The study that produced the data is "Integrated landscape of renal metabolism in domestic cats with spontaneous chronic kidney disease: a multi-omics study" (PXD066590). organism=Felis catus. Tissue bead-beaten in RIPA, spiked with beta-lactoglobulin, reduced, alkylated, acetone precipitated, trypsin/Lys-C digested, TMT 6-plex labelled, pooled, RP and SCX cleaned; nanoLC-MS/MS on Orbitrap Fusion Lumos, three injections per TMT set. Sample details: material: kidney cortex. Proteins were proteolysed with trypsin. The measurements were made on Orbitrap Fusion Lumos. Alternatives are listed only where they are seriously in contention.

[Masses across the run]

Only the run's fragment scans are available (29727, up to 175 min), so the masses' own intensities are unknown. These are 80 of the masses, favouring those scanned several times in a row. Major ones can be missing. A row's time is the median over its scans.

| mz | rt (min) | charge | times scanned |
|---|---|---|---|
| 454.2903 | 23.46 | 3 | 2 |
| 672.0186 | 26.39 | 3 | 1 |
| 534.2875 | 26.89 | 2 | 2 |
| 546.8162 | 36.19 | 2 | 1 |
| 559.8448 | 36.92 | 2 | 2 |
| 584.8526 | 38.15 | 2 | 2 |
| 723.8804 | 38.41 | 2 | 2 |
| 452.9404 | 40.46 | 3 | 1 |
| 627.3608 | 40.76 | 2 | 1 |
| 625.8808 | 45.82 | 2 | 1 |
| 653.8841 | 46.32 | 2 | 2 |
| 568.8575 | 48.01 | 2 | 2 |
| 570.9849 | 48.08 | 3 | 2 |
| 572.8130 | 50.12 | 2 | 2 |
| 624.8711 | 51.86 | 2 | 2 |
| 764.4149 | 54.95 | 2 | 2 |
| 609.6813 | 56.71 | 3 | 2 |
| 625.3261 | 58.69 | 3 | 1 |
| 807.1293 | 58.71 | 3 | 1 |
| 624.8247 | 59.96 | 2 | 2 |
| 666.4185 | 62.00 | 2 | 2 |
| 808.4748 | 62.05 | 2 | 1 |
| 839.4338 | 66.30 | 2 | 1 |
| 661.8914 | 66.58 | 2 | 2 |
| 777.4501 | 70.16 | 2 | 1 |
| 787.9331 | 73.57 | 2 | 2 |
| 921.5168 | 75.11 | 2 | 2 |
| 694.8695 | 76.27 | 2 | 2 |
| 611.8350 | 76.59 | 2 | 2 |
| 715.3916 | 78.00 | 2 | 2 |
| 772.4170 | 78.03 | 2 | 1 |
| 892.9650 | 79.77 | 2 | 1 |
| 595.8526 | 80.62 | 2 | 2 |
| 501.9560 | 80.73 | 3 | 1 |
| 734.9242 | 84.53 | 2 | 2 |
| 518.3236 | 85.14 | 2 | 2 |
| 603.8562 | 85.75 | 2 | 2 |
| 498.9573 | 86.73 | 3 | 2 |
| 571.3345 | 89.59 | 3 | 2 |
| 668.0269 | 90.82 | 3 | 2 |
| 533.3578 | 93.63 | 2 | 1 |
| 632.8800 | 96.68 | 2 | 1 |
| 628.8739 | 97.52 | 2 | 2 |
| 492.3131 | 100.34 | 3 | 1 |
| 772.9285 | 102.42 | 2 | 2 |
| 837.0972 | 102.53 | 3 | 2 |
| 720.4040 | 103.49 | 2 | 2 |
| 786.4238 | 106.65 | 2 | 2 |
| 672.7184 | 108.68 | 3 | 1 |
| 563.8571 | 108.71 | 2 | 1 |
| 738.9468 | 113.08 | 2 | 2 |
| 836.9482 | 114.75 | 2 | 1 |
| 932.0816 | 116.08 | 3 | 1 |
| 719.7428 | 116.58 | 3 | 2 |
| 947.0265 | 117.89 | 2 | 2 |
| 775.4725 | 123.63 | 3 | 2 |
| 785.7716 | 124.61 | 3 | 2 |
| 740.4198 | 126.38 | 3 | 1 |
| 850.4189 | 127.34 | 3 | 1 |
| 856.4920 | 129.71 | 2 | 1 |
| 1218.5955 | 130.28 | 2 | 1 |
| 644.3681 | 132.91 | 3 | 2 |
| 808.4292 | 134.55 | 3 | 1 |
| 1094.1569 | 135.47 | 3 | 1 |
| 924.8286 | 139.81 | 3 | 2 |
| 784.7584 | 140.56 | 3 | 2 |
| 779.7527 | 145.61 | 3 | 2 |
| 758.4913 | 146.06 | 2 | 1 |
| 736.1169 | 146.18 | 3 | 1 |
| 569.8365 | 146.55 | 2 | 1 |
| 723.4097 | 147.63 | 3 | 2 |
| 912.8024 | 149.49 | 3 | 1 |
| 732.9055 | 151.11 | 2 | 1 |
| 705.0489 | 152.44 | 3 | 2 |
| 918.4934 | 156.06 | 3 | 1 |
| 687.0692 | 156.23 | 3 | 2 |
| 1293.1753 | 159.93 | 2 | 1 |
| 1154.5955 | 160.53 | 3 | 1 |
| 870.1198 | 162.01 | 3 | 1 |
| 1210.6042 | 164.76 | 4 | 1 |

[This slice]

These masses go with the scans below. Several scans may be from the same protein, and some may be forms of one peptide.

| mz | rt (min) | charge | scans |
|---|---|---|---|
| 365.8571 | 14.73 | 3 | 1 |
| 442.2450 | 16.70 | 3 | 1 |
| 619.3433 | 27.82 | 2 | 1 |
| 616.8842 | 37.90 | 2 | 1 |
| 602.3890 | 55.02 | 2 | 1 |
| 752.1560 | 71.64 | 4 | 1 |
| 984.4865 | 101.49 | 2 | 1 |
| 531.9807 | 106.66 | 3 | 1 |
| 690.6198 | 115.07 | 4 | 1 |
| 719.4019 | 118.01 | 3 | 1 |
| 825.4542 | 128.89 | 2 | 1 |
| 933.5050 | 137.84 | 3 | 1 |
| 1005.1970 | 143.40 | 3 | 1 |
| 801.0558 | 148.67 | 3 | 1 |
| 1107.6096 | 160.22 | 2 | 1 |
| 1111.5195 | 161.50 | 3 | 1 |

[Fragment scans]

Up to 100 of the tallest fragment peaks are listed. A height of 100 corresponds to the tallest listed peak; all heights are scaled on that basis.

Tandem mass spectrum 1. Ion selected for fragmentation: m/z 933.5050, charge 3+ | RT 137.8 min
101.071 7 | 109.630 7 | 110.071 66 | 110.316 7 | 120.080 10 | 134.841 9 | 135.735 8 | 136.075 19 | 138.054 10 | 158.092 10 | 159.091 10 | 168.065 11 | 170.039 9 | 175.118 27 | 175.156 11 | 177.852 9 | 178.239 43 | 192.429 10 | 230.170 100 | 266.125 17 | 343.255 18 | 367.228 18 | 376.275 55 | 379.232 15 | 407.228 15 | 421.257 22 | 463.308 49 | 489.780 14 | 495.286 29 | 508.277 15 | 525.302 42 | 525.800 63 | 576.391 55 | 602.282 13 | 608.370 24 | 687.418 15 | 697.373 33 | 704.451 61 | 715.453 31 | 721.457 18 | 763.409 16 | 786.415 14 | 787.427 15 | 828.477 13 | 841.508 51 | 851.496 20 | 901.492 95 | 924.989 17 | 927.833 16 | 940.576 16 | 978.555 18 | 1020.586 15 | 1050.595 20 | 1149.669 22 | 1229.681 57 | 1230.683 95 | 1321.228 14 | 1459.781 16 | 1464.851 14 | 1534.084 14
Fragment ions: nothing assigned
Top candidate: not identified
Part of the spectrum fits: [+229.1629]-HQILEQAVEDYAETVHQLSK[+229.1629]/3 at m/z 932.84, with y1 376.28, y2 463.31, b2 495.29, y3 576.39, b3 608.37, y4 704.45, b4 721.46, y5 841.51, y6 940.58, b6 978.56

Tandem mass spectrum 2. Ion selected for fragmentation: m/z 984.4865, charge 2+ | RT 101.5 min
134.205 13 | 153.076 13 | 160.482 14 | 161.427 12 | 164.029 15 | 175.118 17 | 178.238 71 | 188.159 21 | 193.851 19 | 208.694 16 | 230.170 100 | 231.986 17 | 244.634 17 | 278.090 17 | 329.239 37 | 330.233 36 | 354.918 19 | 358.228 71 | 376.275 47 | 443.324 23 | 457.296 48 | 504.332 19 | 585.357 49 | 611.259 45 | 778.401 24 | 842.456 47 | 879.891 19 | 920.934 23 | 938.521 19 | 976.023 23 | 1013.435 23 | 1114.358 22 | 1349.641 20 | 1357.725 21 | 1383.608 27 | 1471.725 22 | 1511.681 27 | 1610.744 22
Fragment ions: {"175.12": "y1", "230.17": "intact tag", "330.23": "a1", "358.23": "b1", "457.30": "b2", "585.36": "b3", "611.26": "y4", "842.46": "b6", "938.52": "b7-NH3", "1013.44": "y8", "1357.73": "b11", "1383.61": "y12", "1511.68": "y13", "1610.74": "y14"}
Top candidate: [+229.1629]-QVQGAEISSIDEFC[+57.0215]R
ID confidence: confident
Also possible: none found

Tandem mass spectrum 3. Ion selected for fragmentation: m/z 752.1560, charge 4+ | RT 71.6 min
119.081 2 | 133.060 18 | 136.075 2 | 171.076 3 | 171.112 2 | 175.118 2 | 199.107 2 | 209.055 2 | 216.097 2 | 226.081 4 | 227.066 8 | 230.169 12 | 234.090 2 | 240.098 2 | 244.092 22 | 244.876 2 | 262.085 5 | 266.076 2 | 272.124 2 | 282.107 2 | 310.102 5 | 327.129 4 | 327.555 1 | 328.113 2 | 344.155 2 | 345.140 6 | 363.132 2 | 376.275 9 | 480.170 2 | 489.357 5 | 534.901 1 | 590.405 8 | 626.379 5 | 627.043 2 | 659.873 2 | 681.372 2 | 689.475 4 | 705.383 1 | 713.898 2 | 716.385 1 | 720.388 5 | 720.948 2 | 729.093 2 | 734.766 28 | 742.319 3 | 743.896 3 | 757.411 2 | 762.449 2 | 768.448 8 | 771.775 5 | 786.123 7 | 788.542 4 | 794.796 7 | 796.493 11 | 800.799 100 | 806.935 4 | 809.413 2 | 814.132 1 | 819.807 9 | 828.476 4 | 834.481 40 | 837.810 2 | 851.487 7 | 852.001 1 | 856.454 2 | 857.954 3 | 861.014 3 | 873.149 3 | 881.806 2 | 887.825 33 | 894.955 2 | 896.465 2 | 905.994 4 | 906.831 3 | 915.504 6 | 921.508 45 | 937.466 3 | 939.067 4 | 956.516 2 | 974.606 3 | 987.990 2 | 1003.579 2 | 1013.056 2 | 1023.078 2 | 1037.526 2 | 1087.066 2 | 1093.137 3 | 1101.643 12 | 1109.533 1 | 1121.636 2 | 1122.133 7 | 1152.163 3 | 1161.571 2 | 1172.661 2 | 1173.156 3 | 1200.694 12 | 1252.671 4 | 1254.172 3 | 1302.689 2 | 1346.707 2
Fragment ions: {"136.08": "Y immonium", "171.11": "internal TP-CO", "199.11": "internal TP", "216.10": "a2", "226.08": "b2-H2O", "227.07": "b2-NH3", "230.17": "intact tag", "234.09": "internal TC[+57.0215]-CO", "244.09": "b2", "262.09": "internal TC[+57.0215]", "327.13": "b3-H2O", "328.11": "b3-NH3", "345.14": "b3", "363.13": "internal TC[+57.0215]T", "376.28": "y1", "489.36": "y2", "590.41": "y3", "626.38": "y12+++", "689.48": "y4", "734.77": "y15+++", "768.45": "y16+++", "788.54": "y5", "796.49": "y10++", "800.80": "y17+++", "834.48": "y18+++", "852.00": "y11-H2O++", "861.01": "y11++", "887.83": "y19+++", "921.51": "y20+++", "939.07": "y12++", "974.61": "y7", "1003.58": "y13++", "1093.14": "y15-NH3++", "1101.64": "y15++", "1109.53": "b17++", "1152.16": "y16++", "1200.69": "y17++"}
Top candidate: DQTC[+57.0215]TPTPVEREPYK[+229.1629]GEVVTLK[+229.1629]
ID confidence: confident
Also possible: none found

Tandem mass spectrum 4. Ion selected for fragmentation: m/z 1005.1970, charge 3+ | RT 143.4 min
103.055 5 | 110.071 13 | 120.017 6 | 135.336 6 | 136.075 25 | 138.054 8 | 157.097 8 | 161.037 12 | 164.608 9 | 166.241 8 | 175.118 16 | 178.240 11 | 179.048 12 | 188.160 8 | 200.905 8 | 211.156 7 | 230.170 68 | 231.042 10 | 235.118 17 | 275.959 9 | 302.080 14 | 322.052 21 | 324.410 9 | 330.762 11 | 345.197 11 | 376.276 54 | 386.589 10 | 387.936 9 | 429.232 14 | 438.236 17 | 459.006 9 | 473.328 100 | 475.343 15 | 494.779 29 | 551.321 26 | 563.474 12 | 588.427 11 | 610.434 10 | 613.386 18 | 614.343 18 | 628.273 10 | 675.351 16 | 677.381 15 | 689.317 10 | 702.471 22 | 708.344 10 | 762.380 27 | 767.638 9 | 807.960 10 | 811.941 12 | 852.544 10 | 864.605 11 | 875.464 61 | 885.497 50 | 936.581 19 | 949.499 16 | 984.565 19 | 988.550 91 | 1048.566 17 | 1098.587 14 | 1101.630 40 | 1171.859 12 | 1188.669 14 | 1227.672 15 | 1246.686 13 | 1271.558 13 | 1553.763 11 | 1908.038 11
Fragment ions: {"136.08": "Y immonium", "157.10": "internal VG", "230.17": "intact tag", "376.28": "y1", "473.33": "y2", "613.39": "y4-CH4SO", "675.35": "b4", "677.38": "y4", "762.38": "b5", "875.46": "b6", "885.50": "y7-CH4SO", "949.50": "y7", "984.57": "y8-CH4SO", "988.55": "b7", "1048.57": "y8", "1101.63": "b8", "1188.67": "b9", "1227.67": "b10-H2O"}
Top candidate: [+229.1629]-SQTESLLISGYALNC[+57.0215]VVGSQGM[+15.9949]PK[+229.1629]
ID confidence: probable
Also possible: none found

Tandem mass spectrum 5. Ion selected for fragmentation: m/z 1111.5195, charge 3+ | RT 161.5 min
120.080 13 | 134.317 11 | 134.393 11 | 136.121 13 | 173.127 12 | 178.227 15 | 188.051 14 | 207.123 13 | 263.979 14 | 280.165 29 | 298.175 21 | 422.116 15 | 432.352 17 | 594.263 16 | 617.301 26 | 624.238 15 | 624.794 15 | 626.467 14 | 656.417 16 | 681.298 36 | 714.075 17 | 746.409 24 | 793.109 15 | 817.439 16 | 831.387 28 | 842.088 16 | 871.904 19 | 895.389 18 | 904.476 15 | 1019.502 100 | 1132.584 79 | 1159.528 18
Fragment ions: {"120.08": "F immonium", "280.17": "internal PLS-H2O", "298.18": "internal PLS", "594.26": "y5", "617.30": "y6-CH4SO", "681.30": "y6", "746.41": "b5", "817.44": "b6", "895.39": "y8", "904.48": "b7", "1019.50": "b8", "1132.58": "b9", "1159.53": "y11-CH4SO"}
Top candidate: [+229.1629]-LMSANASDLPLSIEC[+57.0215]FMNDVDVSGTM[+15.9949]NR
ID confidence: probable
Also possible: none found

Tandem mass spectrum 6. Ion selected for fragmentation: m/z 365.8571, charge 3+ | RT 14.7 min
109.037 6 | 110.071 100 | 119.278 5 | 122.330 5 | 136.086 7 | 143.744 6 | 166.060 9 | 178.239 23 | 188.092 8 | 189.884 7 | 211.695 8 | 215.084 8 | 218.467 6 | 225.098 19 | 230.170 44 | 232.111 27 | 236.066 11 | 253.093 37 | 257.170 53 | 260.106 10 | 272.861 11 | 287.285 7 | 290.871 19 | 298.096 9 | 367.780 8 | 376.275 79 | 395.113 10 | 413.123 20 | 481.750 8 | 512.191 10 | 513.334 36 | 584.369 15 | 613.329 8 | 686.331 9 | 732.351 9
Fragment ions: {"110.07": "H immonium", "225.10": "a2", "230.17": "intact tag", "232.11": "internal C[+57.0215]V-CO", "253.09": "b2", "257.17": "y2++", "260.11": "internal C[+57.0215]V", "298.10": "internal HC[+57.0215]", "376.28": "y1", "395.11": "b3-H2O", "413.12": "b3", "512.19": "b4", "513.33": "y2", "584.37": "y3"}
Top candidate: DHC[+57.0215]VAHK[+229.1629]
ID confidence: confident
Also possible: none found

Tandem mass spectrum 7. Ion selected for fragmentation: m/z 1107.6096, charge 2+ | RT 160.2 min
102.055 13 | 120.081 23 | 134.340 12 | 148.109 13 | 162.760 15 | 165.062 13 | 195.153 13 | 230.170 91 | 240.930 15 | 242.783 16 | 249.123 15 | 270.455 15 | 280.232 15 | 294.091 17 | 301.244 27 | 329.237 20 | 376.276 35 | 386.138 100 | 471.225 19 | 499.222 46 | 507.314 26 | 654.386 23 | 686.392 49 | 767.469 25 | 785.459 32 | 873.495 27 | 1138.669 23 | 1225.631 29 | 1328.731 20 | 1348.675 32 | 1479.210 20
Fragment ions: {"102.06": "E immonium", "120.08": "F immonium", "230.17": "intact tag", "301.24": "a1", "329.24": "b1", "376.28": "y1", "507.31": "y2", "654.39": "y3", "686.39": "b4", "767.47": "y4", "785.46": "b5", "1348.68": "b10"}
Top candidate: [+229.1629]-VLEDVTGEEFVLFMK[+229.1629]
ID confidence: confident
Also possible: none found

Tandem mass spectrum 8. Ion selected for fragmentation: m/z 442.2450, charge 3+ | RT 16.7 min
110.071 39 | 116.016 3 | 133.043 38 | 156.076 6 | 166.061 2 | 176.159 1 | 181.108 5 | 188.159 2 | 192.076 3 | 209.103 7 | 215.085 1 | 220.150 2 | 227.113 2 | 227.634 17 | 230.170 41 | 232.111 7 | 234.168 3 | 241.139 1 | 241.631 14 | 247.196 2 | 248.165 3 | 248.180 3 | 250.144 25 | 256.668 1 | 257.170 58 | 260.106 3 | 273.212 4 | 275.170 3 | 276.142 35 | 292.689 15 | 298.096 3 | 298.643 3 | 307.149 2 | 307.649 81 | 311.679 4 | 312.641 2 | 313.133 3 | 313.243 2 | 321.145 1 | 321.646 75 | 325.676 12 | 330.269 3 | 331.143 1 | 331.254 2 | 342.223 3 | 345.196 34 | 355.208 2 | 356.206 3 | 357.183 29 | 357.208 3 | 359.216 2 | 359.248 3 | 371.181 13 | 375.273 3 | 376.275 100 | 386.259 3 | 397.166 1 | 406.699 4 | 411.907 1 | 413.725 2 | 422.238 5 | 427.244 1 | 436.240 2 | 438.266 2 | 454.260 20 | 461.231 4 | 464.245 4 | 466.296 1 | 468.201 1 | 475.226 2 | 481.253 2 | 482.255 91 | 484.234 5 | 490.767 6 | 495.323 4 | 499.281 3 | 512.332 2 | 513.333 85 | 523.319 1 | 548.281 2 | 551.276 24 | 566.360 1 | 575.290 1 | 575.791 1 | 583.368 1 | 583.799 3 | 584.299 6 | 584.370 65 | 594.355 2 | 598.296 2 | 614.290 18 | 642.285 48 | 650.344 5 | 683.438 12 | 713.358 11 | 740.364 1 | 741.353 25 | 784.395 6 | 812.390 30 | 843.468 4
Against scan 6, the neutral mass is about 229.16 Da heavier. Recurring here: scan 6's y1, y2, y2++ and y3. Moved by the same mass: scan 6's b2 to 482.26, b3 to 642.29, b4 to 741.35.
Fragment ions: {"110.07": "H immonium", "133.04": "C(cam) immonium", "181.11": "internal AH-CO", "209.10": "internal AH", "230.17": "intact tag", "232.11": "internal C[+57.0215]V-CO", "241.63": "b2++", "257.17": "y2++", "260.11": "internal C[+57.0215]V", "292.69": "y3++", "298.10": "internal HC[+57.0215]", "312.64": "b3-H2O++", "321.65": "b3++", "331.14": "internal C[+57.0215]VA", "342.22": "y4++", "345.20": "b1", "359.25": "y1-NH3", "371.18": "b4++", "376.28": "y1", "397.17": "internal HC[+57.0215]V", "406.70": "b5++", "413.73": "y5-NH3++", "422.24": "y5++", "436.24": "precursor-H2O+++", "454.26": "a2", "464.25": "b2-H2O", "468.20": "internal HC[+57.0215]VA", "475.23": "b6++", "482.26": "b2", "490.77": "y6++", "495.32": "y2-H2O", "513.33": "y2", "566.36": "y3-H2O", "584.37": "y3", "614.29": "a3", "642.29": "b3", "683.44": "y4", "713.36": "a4", "741.35": "b4", "784.40": "a5", "812.39": "b5", "843.47": "y5"}
Top candidate: [+229.1629]-DHC[+57.0215]VAHK[+229.1629]
ID confidence: confident
Also possible: none found

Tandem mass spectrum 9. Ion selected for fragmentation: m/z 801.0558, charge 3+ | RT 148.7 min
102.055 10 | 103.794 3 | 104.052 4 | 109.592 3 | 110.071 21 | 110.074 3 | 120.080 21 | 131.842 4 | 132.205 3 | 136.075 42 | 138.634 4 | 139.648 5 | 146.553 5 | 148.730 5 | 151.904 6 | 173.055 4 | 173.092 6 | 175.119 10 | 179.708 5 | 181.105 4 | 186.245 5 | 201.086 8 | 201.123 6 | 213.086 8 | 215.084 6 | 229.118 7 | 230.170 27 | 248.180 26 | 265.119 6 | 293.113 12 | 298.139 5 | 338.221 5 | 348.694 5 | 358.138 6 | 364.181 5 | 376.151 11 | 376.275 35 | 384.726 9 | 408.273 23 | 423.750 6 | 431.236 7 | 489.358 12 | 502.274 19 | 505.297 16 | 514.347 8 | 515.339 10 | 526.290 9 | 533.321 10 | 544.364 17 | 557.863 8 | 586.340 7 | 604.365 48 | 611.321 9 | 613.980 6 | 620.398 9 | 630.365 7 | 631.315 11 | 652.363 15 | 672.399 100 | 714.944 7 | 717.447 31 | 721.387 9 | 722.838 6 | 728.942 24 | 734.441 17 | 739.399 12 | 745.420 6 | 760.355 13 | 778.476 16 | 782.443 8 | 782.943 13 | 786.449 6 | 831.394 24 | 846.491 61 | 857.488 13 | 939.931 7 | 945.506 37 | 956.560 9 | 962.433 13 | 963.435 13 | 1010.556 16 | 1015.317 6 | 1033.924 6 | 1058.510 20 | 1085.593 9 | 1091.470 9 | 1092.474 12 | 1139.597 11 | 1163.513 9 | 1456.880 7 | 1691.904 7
Fragment ions: {"102.06": "E immonium", "104.05": "M immonium", "120.08": "F immonium", "136.08": "Y immonium", "175.12": "y1", "230.17": "intact tag", "431.24": "y3", "502.27": "y4", "505.30": "b3", "604.37": "b4", "631.32": "y5", "717.45": "b5", "760.36": "y6", "831.39": "y7", "846.49": "b6", "939.93": "y16-H2O++", "962.43": "y8", "963.44": "y8 M+1", "1091.47": "y9", "1092.47": "y9 M+1"}
Top candidate: [+229.1629]-GFAVLEYETAEMAEEAQQR
ID confidence: confident
Also possible: none found

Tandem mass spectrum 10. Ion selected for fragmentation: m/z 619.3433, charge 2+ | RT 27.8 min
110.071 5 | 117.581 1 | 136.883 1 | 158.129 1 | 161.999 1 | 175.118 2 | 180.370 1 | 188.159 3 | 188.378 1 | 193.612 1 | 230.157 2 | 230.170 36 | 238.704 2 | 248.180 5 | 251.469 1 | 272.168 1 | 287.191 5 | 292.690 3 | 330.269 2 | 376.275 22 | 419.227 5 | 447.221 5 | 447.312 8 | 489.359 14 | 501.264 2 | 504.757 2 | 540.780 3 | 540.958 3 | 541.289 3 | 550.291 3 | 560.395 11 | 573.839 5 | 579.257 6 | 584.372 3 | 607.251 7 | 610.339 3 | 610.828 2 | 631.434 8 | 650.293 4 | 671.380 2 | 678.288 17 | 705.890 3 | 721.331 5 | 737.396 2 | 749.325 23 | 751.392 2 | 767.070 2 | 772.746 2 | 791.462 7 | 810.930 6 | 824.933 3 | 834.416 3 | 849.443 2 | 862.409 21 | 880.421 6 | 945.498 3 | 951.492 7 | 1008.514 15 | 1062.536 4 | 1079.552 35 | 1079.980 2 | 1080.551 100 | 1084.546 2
Fragment ions: {"230.17": "intact tag", "287.19": "b1", "376.28": "y1", "419.23": "a2", "447.22": "b2", "489.36": "y2", "560.40": "y3", "579.26": "a3", "607.25": "b3", "610.34": "precursor-H2O++", "610.83": "precursor-NH3++", "631.43": "y4", "650.29": "a4", "678.29": "b4", "721.33": "a5", "749.33": "b5", "791.46": "y5", "834.42": "a6", "862.41": "b6", "951.49": "y6"}
Top candidate: [+229.1629]-GC[+57.0215]C[+57.0215]AALK[+229.1629]
ID confidence: confident
Also possible: none found

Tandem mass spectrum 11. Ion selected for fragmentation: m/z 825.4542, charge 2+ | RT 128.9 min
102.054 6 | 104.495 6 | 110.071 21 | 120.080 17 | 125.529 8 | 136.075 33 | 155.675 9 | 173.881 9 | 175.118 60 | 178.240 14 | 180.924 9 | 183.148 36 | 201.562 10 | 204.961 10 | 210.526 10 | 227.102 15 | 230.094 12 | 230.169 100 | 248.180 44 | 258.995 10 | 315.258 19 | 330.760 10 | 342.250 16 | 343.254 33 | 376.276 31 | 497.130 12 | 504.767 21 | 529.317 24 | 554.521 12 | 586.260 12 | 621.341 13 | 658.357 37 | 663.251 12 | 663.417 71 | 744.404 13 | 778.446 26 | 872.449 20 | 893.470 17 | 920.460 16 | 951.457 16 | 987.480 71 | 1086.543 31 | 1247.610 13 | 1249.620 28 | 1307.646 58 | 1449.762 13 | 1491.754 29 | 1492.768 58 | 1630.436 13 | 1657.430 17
Fragment ions: {"102.05": "E immonium", "136.08": "Y immonium", "175.12": "y1", "230.17": "intact tag", "315.26": "a1", "343.25": "b1", "529.32": "b3", "658.36": "b4", "663.42": "y5", "778.45": "y6", "872.45": "b6", "893.47": "y7", "987.48": "b7", "1086.54": "b8", "1249.62": "b9", "1307.65": "y11"}
Top candidate: [+229.1629]-LGEEVDDVYLIR
ID confidence: confident
Also possible: none found

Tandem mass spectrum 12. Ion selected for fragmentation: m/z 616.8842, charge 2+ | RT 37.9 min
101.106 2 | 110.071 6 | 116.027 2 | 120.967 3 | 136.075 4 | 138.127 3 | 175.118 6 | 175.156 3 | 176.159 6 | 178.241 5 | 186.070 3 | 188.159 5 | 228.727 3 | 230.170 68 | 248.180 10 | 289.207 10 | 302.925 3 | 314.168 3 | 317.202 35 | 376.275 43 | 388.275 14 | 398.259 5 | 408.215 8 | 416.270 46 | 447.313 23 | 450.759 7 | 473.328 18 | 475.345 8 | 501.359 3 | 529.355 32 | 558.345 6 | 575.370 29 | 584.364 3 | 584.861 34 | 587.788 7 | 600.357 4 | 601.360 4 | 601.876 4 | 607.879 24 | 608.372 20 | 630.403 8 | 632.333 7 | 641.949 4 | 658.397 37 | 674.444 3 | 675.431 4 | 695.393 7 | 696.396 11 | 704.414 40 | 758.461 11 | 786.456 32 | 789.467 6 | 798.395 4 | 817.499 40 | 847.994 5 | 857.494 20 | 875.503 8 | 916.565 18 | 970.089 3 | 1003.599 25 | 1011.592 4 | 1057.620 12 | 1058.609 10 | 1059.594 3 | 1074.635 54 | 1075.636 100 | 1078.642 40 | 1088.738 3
Fragment ions: {"230.17": "intact tag", "289.21": "a1", "317.20": "b1", "376.28": "y1", "388.28": "a2", "398.26": "b2-H2O", "416.27": "b2", "447.31": "y2", "501.36": "a3", "529.36": "b3", "558.35": "y3-NH3", "575.37": "y3", "607.88": "precursor-H2O++", "608.37": "precursor-NH3++", "630.40": "a4", "658.40": "b4", "704.41": "y4", "758.46": "a5", "786.46": "b5", "817.50": "y5", "857.49": "b6", "916.57": "y6"}
Top candidate: [+229.1629]-SVLEQAK[+229.1629]
ID confidence: confident
Also possible: none found

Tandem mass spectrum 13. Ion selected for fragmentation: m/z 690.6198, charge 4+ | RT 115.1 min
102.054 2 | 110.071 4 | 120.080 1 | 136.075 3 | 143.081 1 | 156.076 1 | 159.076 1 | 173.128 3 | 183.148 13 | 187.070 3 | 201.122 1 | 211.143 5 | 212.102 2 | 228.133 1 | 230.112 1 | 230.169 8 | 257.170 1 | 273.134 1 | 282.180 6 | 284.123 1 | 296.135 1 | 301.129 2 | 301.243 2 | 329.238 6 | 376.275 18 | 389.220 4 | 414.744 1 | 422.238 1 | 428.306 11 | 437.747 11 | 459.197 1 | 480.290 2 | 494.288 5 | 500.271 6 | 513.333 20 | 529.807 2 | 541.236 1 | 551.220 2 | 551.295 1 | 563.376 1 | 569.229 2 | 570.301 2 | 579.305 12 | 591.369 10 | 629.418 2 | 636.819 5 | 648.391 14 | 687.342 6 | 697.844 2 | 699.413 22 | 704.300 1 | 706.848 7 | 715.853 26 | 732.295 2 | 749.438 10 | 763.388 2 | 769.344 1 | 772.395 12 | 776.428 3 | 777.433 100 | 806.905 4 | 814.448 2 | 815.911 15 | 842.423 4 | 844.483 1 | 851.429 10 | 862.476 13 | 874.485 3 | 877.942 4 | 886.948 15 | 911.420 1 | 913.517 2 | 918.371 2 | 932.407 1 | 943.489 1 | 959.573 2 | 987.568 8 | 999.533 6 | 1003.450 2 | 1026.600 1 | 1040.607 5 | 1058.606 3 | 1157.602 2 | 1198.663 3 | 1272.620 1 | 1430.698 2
Fragment ions: {"102.05": "E immonium", "110.07": "H immonium", "136.08": "Y immonium", "143.08": "internal AA", "159.08": "internal AS", "173.13": "internal SL-CO", "183.15": "internal PI-CO", "187.07": "internal GE", "201.12": "internal SL", "211.14": "internal PI", "212.10": "internal AAS-H2O", "230.11": "internal AAS", "230.17": "intact tag", "257.17": "y2++", "273.13": "internal HY-CO", "282.18": "internal PIA", "284.12": "internal GEP", "296.14": "internal GTH", "301.13": "internal HY", "301.24": "a1", "329.24": "b1", "376.28": "y1", "428.31": "b2", "459.20": "internal GTHY", "500.27": "y5++", "513.33": "y2", "563.38": "a3", "570.30": "y7-H2O++", "579.31": "y7++", "591.37": "b3", "636.82": "y8++", "648.39": "b4", "687.34": "y9++", "699.41": "y3", "706.85": "y10-H2O++", "715.85": "y10++", "749.44": "a5", "763.39": "y11-H2O++", "772.40": "y11++", "777.43": "b5", "806.91": "y12-H2O++", "815.91": "y12++", "842.42": "y13-H2O++", "851.43": "y13++", "862.48": "y4", "874.49": "b6", "877.94": "y14-H2O++", "886.95": "y14++", "943.49": "y15++", "959.57": "a7", "987.57": "b7", "999.53": "y5", "1058.61": "b8", "1157.60": "y7", "1198.66": "b10-H2O", "1272.62": "y8", "1430.70": "y10"}
Top candidate: [+229.1629]-VVYGEPIAASLGTDGTHYWHK[+229.1629]
ID confidence: confident
Also possible: none found

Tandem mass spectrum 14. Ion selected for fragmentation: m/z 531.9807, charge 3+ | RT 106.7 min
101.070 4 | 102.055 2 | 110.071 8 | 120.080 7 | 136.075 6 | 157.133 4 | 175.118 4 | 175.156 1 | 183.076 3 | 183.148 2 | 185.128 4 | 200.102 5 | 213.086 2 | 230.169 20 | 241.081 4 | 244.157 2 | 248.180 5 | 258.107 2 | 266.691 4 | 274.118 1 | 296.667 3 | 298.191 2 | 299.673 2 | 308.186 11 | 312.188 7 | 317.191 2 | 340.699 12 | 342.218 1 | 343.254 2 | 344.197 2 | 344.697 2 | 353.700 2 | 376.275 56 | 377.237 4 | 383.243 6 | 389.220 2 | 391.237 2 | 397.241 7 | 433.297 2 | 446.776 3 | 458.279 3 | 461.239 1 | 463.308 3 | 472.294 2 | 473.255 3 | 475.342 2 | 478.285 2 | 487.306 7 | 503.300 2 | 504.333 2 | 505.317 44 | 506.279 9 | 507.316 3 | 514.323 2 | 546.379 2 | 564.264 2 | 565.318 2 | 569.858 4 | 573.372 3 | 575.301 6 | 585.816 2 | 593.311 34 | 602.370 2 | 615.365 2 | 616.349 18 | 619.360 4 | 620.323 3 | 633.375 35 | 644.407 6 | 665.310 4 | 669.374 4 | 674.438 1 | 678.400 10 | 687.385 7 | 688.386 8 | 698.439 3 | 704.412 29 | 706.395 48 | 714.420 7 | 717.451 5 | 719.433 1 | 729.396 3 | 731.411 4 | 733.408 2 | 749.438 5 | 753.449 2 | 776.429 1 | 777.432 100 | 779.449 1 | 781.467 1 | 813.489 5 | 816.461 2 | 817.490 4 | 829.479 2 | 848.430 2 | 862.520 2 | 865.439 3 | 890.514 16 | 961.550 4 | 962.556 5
Fragment ions: {"101.07": "Q immonium", "102.06": "E immonium", "120.08": "F immonium", "157.13": "internal IA-CO", "185.13": "internal IA", "200.10": "internal AQ", "230.17": "intact tag", "244.16": "y2-H2O++", "258.11": "internal QE", "308.19": "y3-H2O++", "317.19": "y3++", "344.20": "y4-NH3++", "376.28": "y1", "377.24": "b1", "478.29": "a2", "487.31": "y2-H2O", "505.32": "y2", "506.28": "b2", "565.32": "a3", "575.30": "b3-H2O", "593.31": "b3", "615.37": "y3-H2O", "616.35": "y3-NH3", "633.38": "y3", "678.40": "a4", "687.39": "y4-NH3", "688.39": "b4-H2O", "704.41": "y4", "706.40": "b4", "749.44": "a5", "777.43": "b5", "817.49": "y5", "862.52": "a6", "890.51": "b6", "961.55": "b7"}
Top candidate: [+229.1629]-FESIAIAQEK[+229.1629]
ID confidence: confident
Also possible: none found

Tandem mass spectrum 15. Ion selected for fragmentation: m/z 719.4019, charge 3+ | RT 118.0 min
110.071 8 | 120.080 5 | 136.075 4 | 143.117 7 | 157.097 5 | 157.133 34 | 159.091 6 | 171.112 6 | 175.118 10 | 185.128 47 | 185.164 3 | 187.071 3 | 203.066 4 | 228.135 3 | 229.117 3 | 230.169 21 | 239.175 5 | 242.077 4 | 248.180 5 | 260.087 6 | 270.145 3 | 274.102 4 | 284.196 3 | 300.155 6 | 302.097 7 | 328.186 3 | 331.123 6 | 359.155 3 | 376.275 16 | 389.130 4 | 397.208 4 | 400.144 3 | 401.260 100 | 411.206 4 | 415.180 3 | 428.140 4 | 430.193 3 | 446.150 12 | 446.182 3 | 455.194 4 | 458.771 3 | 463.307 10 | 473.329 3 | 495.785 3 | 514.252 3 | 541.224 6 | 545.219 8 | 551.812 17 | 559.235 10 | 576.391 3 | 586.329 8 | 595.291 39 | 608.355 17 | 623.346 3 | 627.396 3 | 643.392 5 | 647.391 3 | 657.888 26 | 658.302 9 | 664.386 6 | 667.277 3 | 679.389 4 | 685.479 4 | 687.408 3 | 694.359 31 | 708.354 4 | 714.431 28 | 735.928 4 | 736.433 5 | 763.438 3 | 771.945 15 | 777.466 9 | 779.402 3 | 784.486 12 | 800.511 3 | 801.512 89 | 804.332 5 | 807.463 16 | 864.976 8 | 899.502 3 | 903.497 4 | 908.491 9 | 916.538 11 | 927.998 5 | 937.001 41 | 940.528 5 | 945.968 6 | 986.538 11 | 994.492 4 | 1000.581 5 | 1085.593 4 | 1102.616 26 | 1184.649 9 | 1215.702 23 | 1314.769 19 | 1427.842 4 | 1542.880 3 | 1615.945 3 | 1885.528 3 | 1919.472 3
Fragment ions: {"143.12": "internal AV-CO", "157.10": "internal VG", "157.13": "a2", "159.09": "W immonium", "171.11": "internal AV", "175.12": "y1", "185.13": "b2", "187.07": "internal DA", "203.07": "internal SD", "228.14": "internal AVG", "229.12": "internal DI", "230.17": "intact tag", "242.08": "internal GSD-H2O", "260.09": "internal GSD", "274.10": "internal SDA", "284.20": "b3", "300.16": "internal ADI", "302.10": "internal DAD", "328.19": "internal DIV", "331.12": "internal GSDA", "359.16": "internal VGSD", "389.13": "internal SDAD", "401.26": "y5++", "415.18": "internal DADI", "458.77": "y6++", "551.81": "y7++", "608.36": "y8++", "657.89": "y9++", "714.43": "y10++", "763.44": "y11-NH3++", "771.95": "y11++", "784.49": "y5-NH3", "801.51": "y5", "807.46": "y12++", "864.98": "y13++", "908.49": "y14++", "916.54": "y6", "928.00": "y15-H2O++", "937.00": "y15++", "986.54": "y16++", "1085.59": "y7-NH3", "1102.62": "y7", "1215.70": "y8", "1314.77": "y9", "1427.84": "y10", "1542.88": "y11"}
Top candidate: IAVGSDADIVIWDPK[+229.1629]ATR
ID confidence: confident
Also possible: none found

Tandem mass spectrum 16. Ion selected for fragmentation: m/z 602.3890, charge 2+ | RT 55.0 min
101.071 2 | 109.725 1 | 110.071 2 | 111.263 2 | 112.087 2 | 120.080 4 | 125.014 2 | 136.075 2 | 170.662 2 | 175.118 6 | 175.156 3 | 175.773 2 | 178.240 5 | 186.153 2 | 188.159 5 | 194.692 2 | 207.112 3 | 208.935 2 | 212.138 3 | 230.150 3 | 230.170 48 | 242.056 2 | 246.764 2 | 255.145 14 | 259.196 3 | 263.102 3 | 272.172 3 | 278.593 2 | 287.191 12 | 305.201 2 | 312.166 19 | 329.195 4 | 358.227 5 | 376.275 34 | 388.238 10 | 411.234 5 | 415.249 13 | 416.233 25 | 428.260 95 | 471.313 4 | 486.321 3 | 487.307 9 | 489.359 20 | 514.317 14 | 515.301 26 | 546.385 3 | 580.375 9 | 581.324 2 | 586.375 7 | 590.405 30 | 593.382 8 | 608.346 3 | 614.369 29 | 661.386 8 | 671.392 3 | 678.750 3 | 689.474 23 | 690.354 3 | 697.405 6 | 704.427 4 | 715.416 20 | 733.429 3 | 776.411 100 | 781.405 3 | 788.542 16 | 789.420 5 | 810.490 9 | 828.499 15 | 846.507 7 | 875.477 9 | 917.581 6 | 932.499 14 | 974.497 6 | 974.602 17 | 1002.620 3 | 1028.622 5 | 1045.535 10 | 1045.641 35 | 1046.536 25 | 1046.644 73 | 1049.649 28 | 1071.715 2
Compared with scan 3, the neutral mass is about 1801.83 Da lighter. The peaks in common include that scan's y1, y2, y3, y4 and y5.
Fragment ions: {"230.17": "intact tag", "259.20": "a1", "287.19": "b1", "376.28": "y1", "388.24": "a2", "416.23": "b2", "487.31": "a3", "489.36": "y2", "515.30": "b3", "586.38": "a4", "590.41": "y3", "593.38": "precursor-H2O++", "614.37": "b4", "689.47": "y4", "697.41": "b5-H2O", "715.42": "b5", "788.54": "y5", "810.49": "b6-H2O", "828.50": "b6", "917.58": "y6"}
Top candidate: [+229.1629]-GEVVTLK[+229.1629]
ID confidence: confident
Also possible: none found

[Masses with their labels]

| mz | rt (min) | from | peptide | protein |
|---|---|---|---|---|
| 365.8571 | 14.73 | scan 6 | DHC[+57.0215]VAHK[+229.1629] | Cytochrome b-c1 complex subunit 6 (A0ABI8A8H2) |
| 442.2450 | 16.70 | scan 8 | [+229.1629]-DHC[+57.0215]VAHK[+229.1629] | Cytochrome b-c1 complex subunit 6 (A0ABI8A8H2) |
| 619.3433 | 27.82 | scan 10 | [+229.1629]-GC[+57.0215]C[+57.0215]AALK[+229.1629] | AHCYL2 |
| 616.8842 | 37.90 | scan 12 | [+229.1629]-SVLEQAK[+229.1629] | HSPA4 |
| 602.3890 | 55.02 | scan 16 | [+229.1629]-GEVVTLK[+229.1629] | DPYS |
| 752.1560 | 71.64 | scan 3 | DQTC[+57.0215]TPTPVEREPYK[+229.1629]GEVVTLK[+229.1629] | DPYS |
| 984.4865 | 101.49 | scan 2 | [+229.1629]-QVQGAEISSIDEFC[+57.0215]R | TCP11L2 |
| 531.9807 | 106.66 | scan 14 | [+229.1629]-FESIAIAQEK[+229.1629] | TMEM65 |
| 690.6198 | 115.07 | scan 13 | [+229.1629]-VVYGEPIAASLGTDGTHYWHK[+229.1629] | DPYS |
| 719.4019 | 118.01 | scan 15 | IAVGSDADIVIWDPK[+229.1629]ATR | DPYS |
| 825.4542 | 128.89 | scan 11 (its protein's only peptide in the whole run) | [+229.1629]-LGEEVDDVYLIR | GRSF1 (rests on one peptide) |
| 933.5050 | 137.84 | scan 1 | unassigned | - |
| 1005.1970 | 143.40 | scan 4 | [+229.1629]-SQTESLLISGYALNC[+57.0215]VVGSQGM[+15.9949]PK[+229.1629] | TCP1 |
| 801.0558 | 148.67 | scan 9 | [+229.1629]-GFAVLEYETAEMAEEAQQR | RRM domain-containing protein (A0ABI7ZB41) |
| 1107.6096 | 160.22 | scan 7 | [+229.1629]-VLEDVTGEEFVLFMK[+229.1629] | API5 |
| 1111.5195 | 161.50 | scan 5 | [+229.1629]-LMSANASDLPLSIEC[+57.0215]FMNDVDVSGTM[+15.9949]NR | HSPA4 |

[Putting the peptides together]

- Scans 3, 13, 15 and 16: 4 peptides of Dihydropyrimidinase (DPYS, I4DDA6). These scans cover residues 267-287, 395-412 and 480-501 of its 519 residues.
- Scans 5 and 12: 2 peptides of Heat shock 70 kDa protein 4 (HSPA4, A0ABI7ZTF3). These scans cover residues 294-321 and 341-347 of its 858 residues.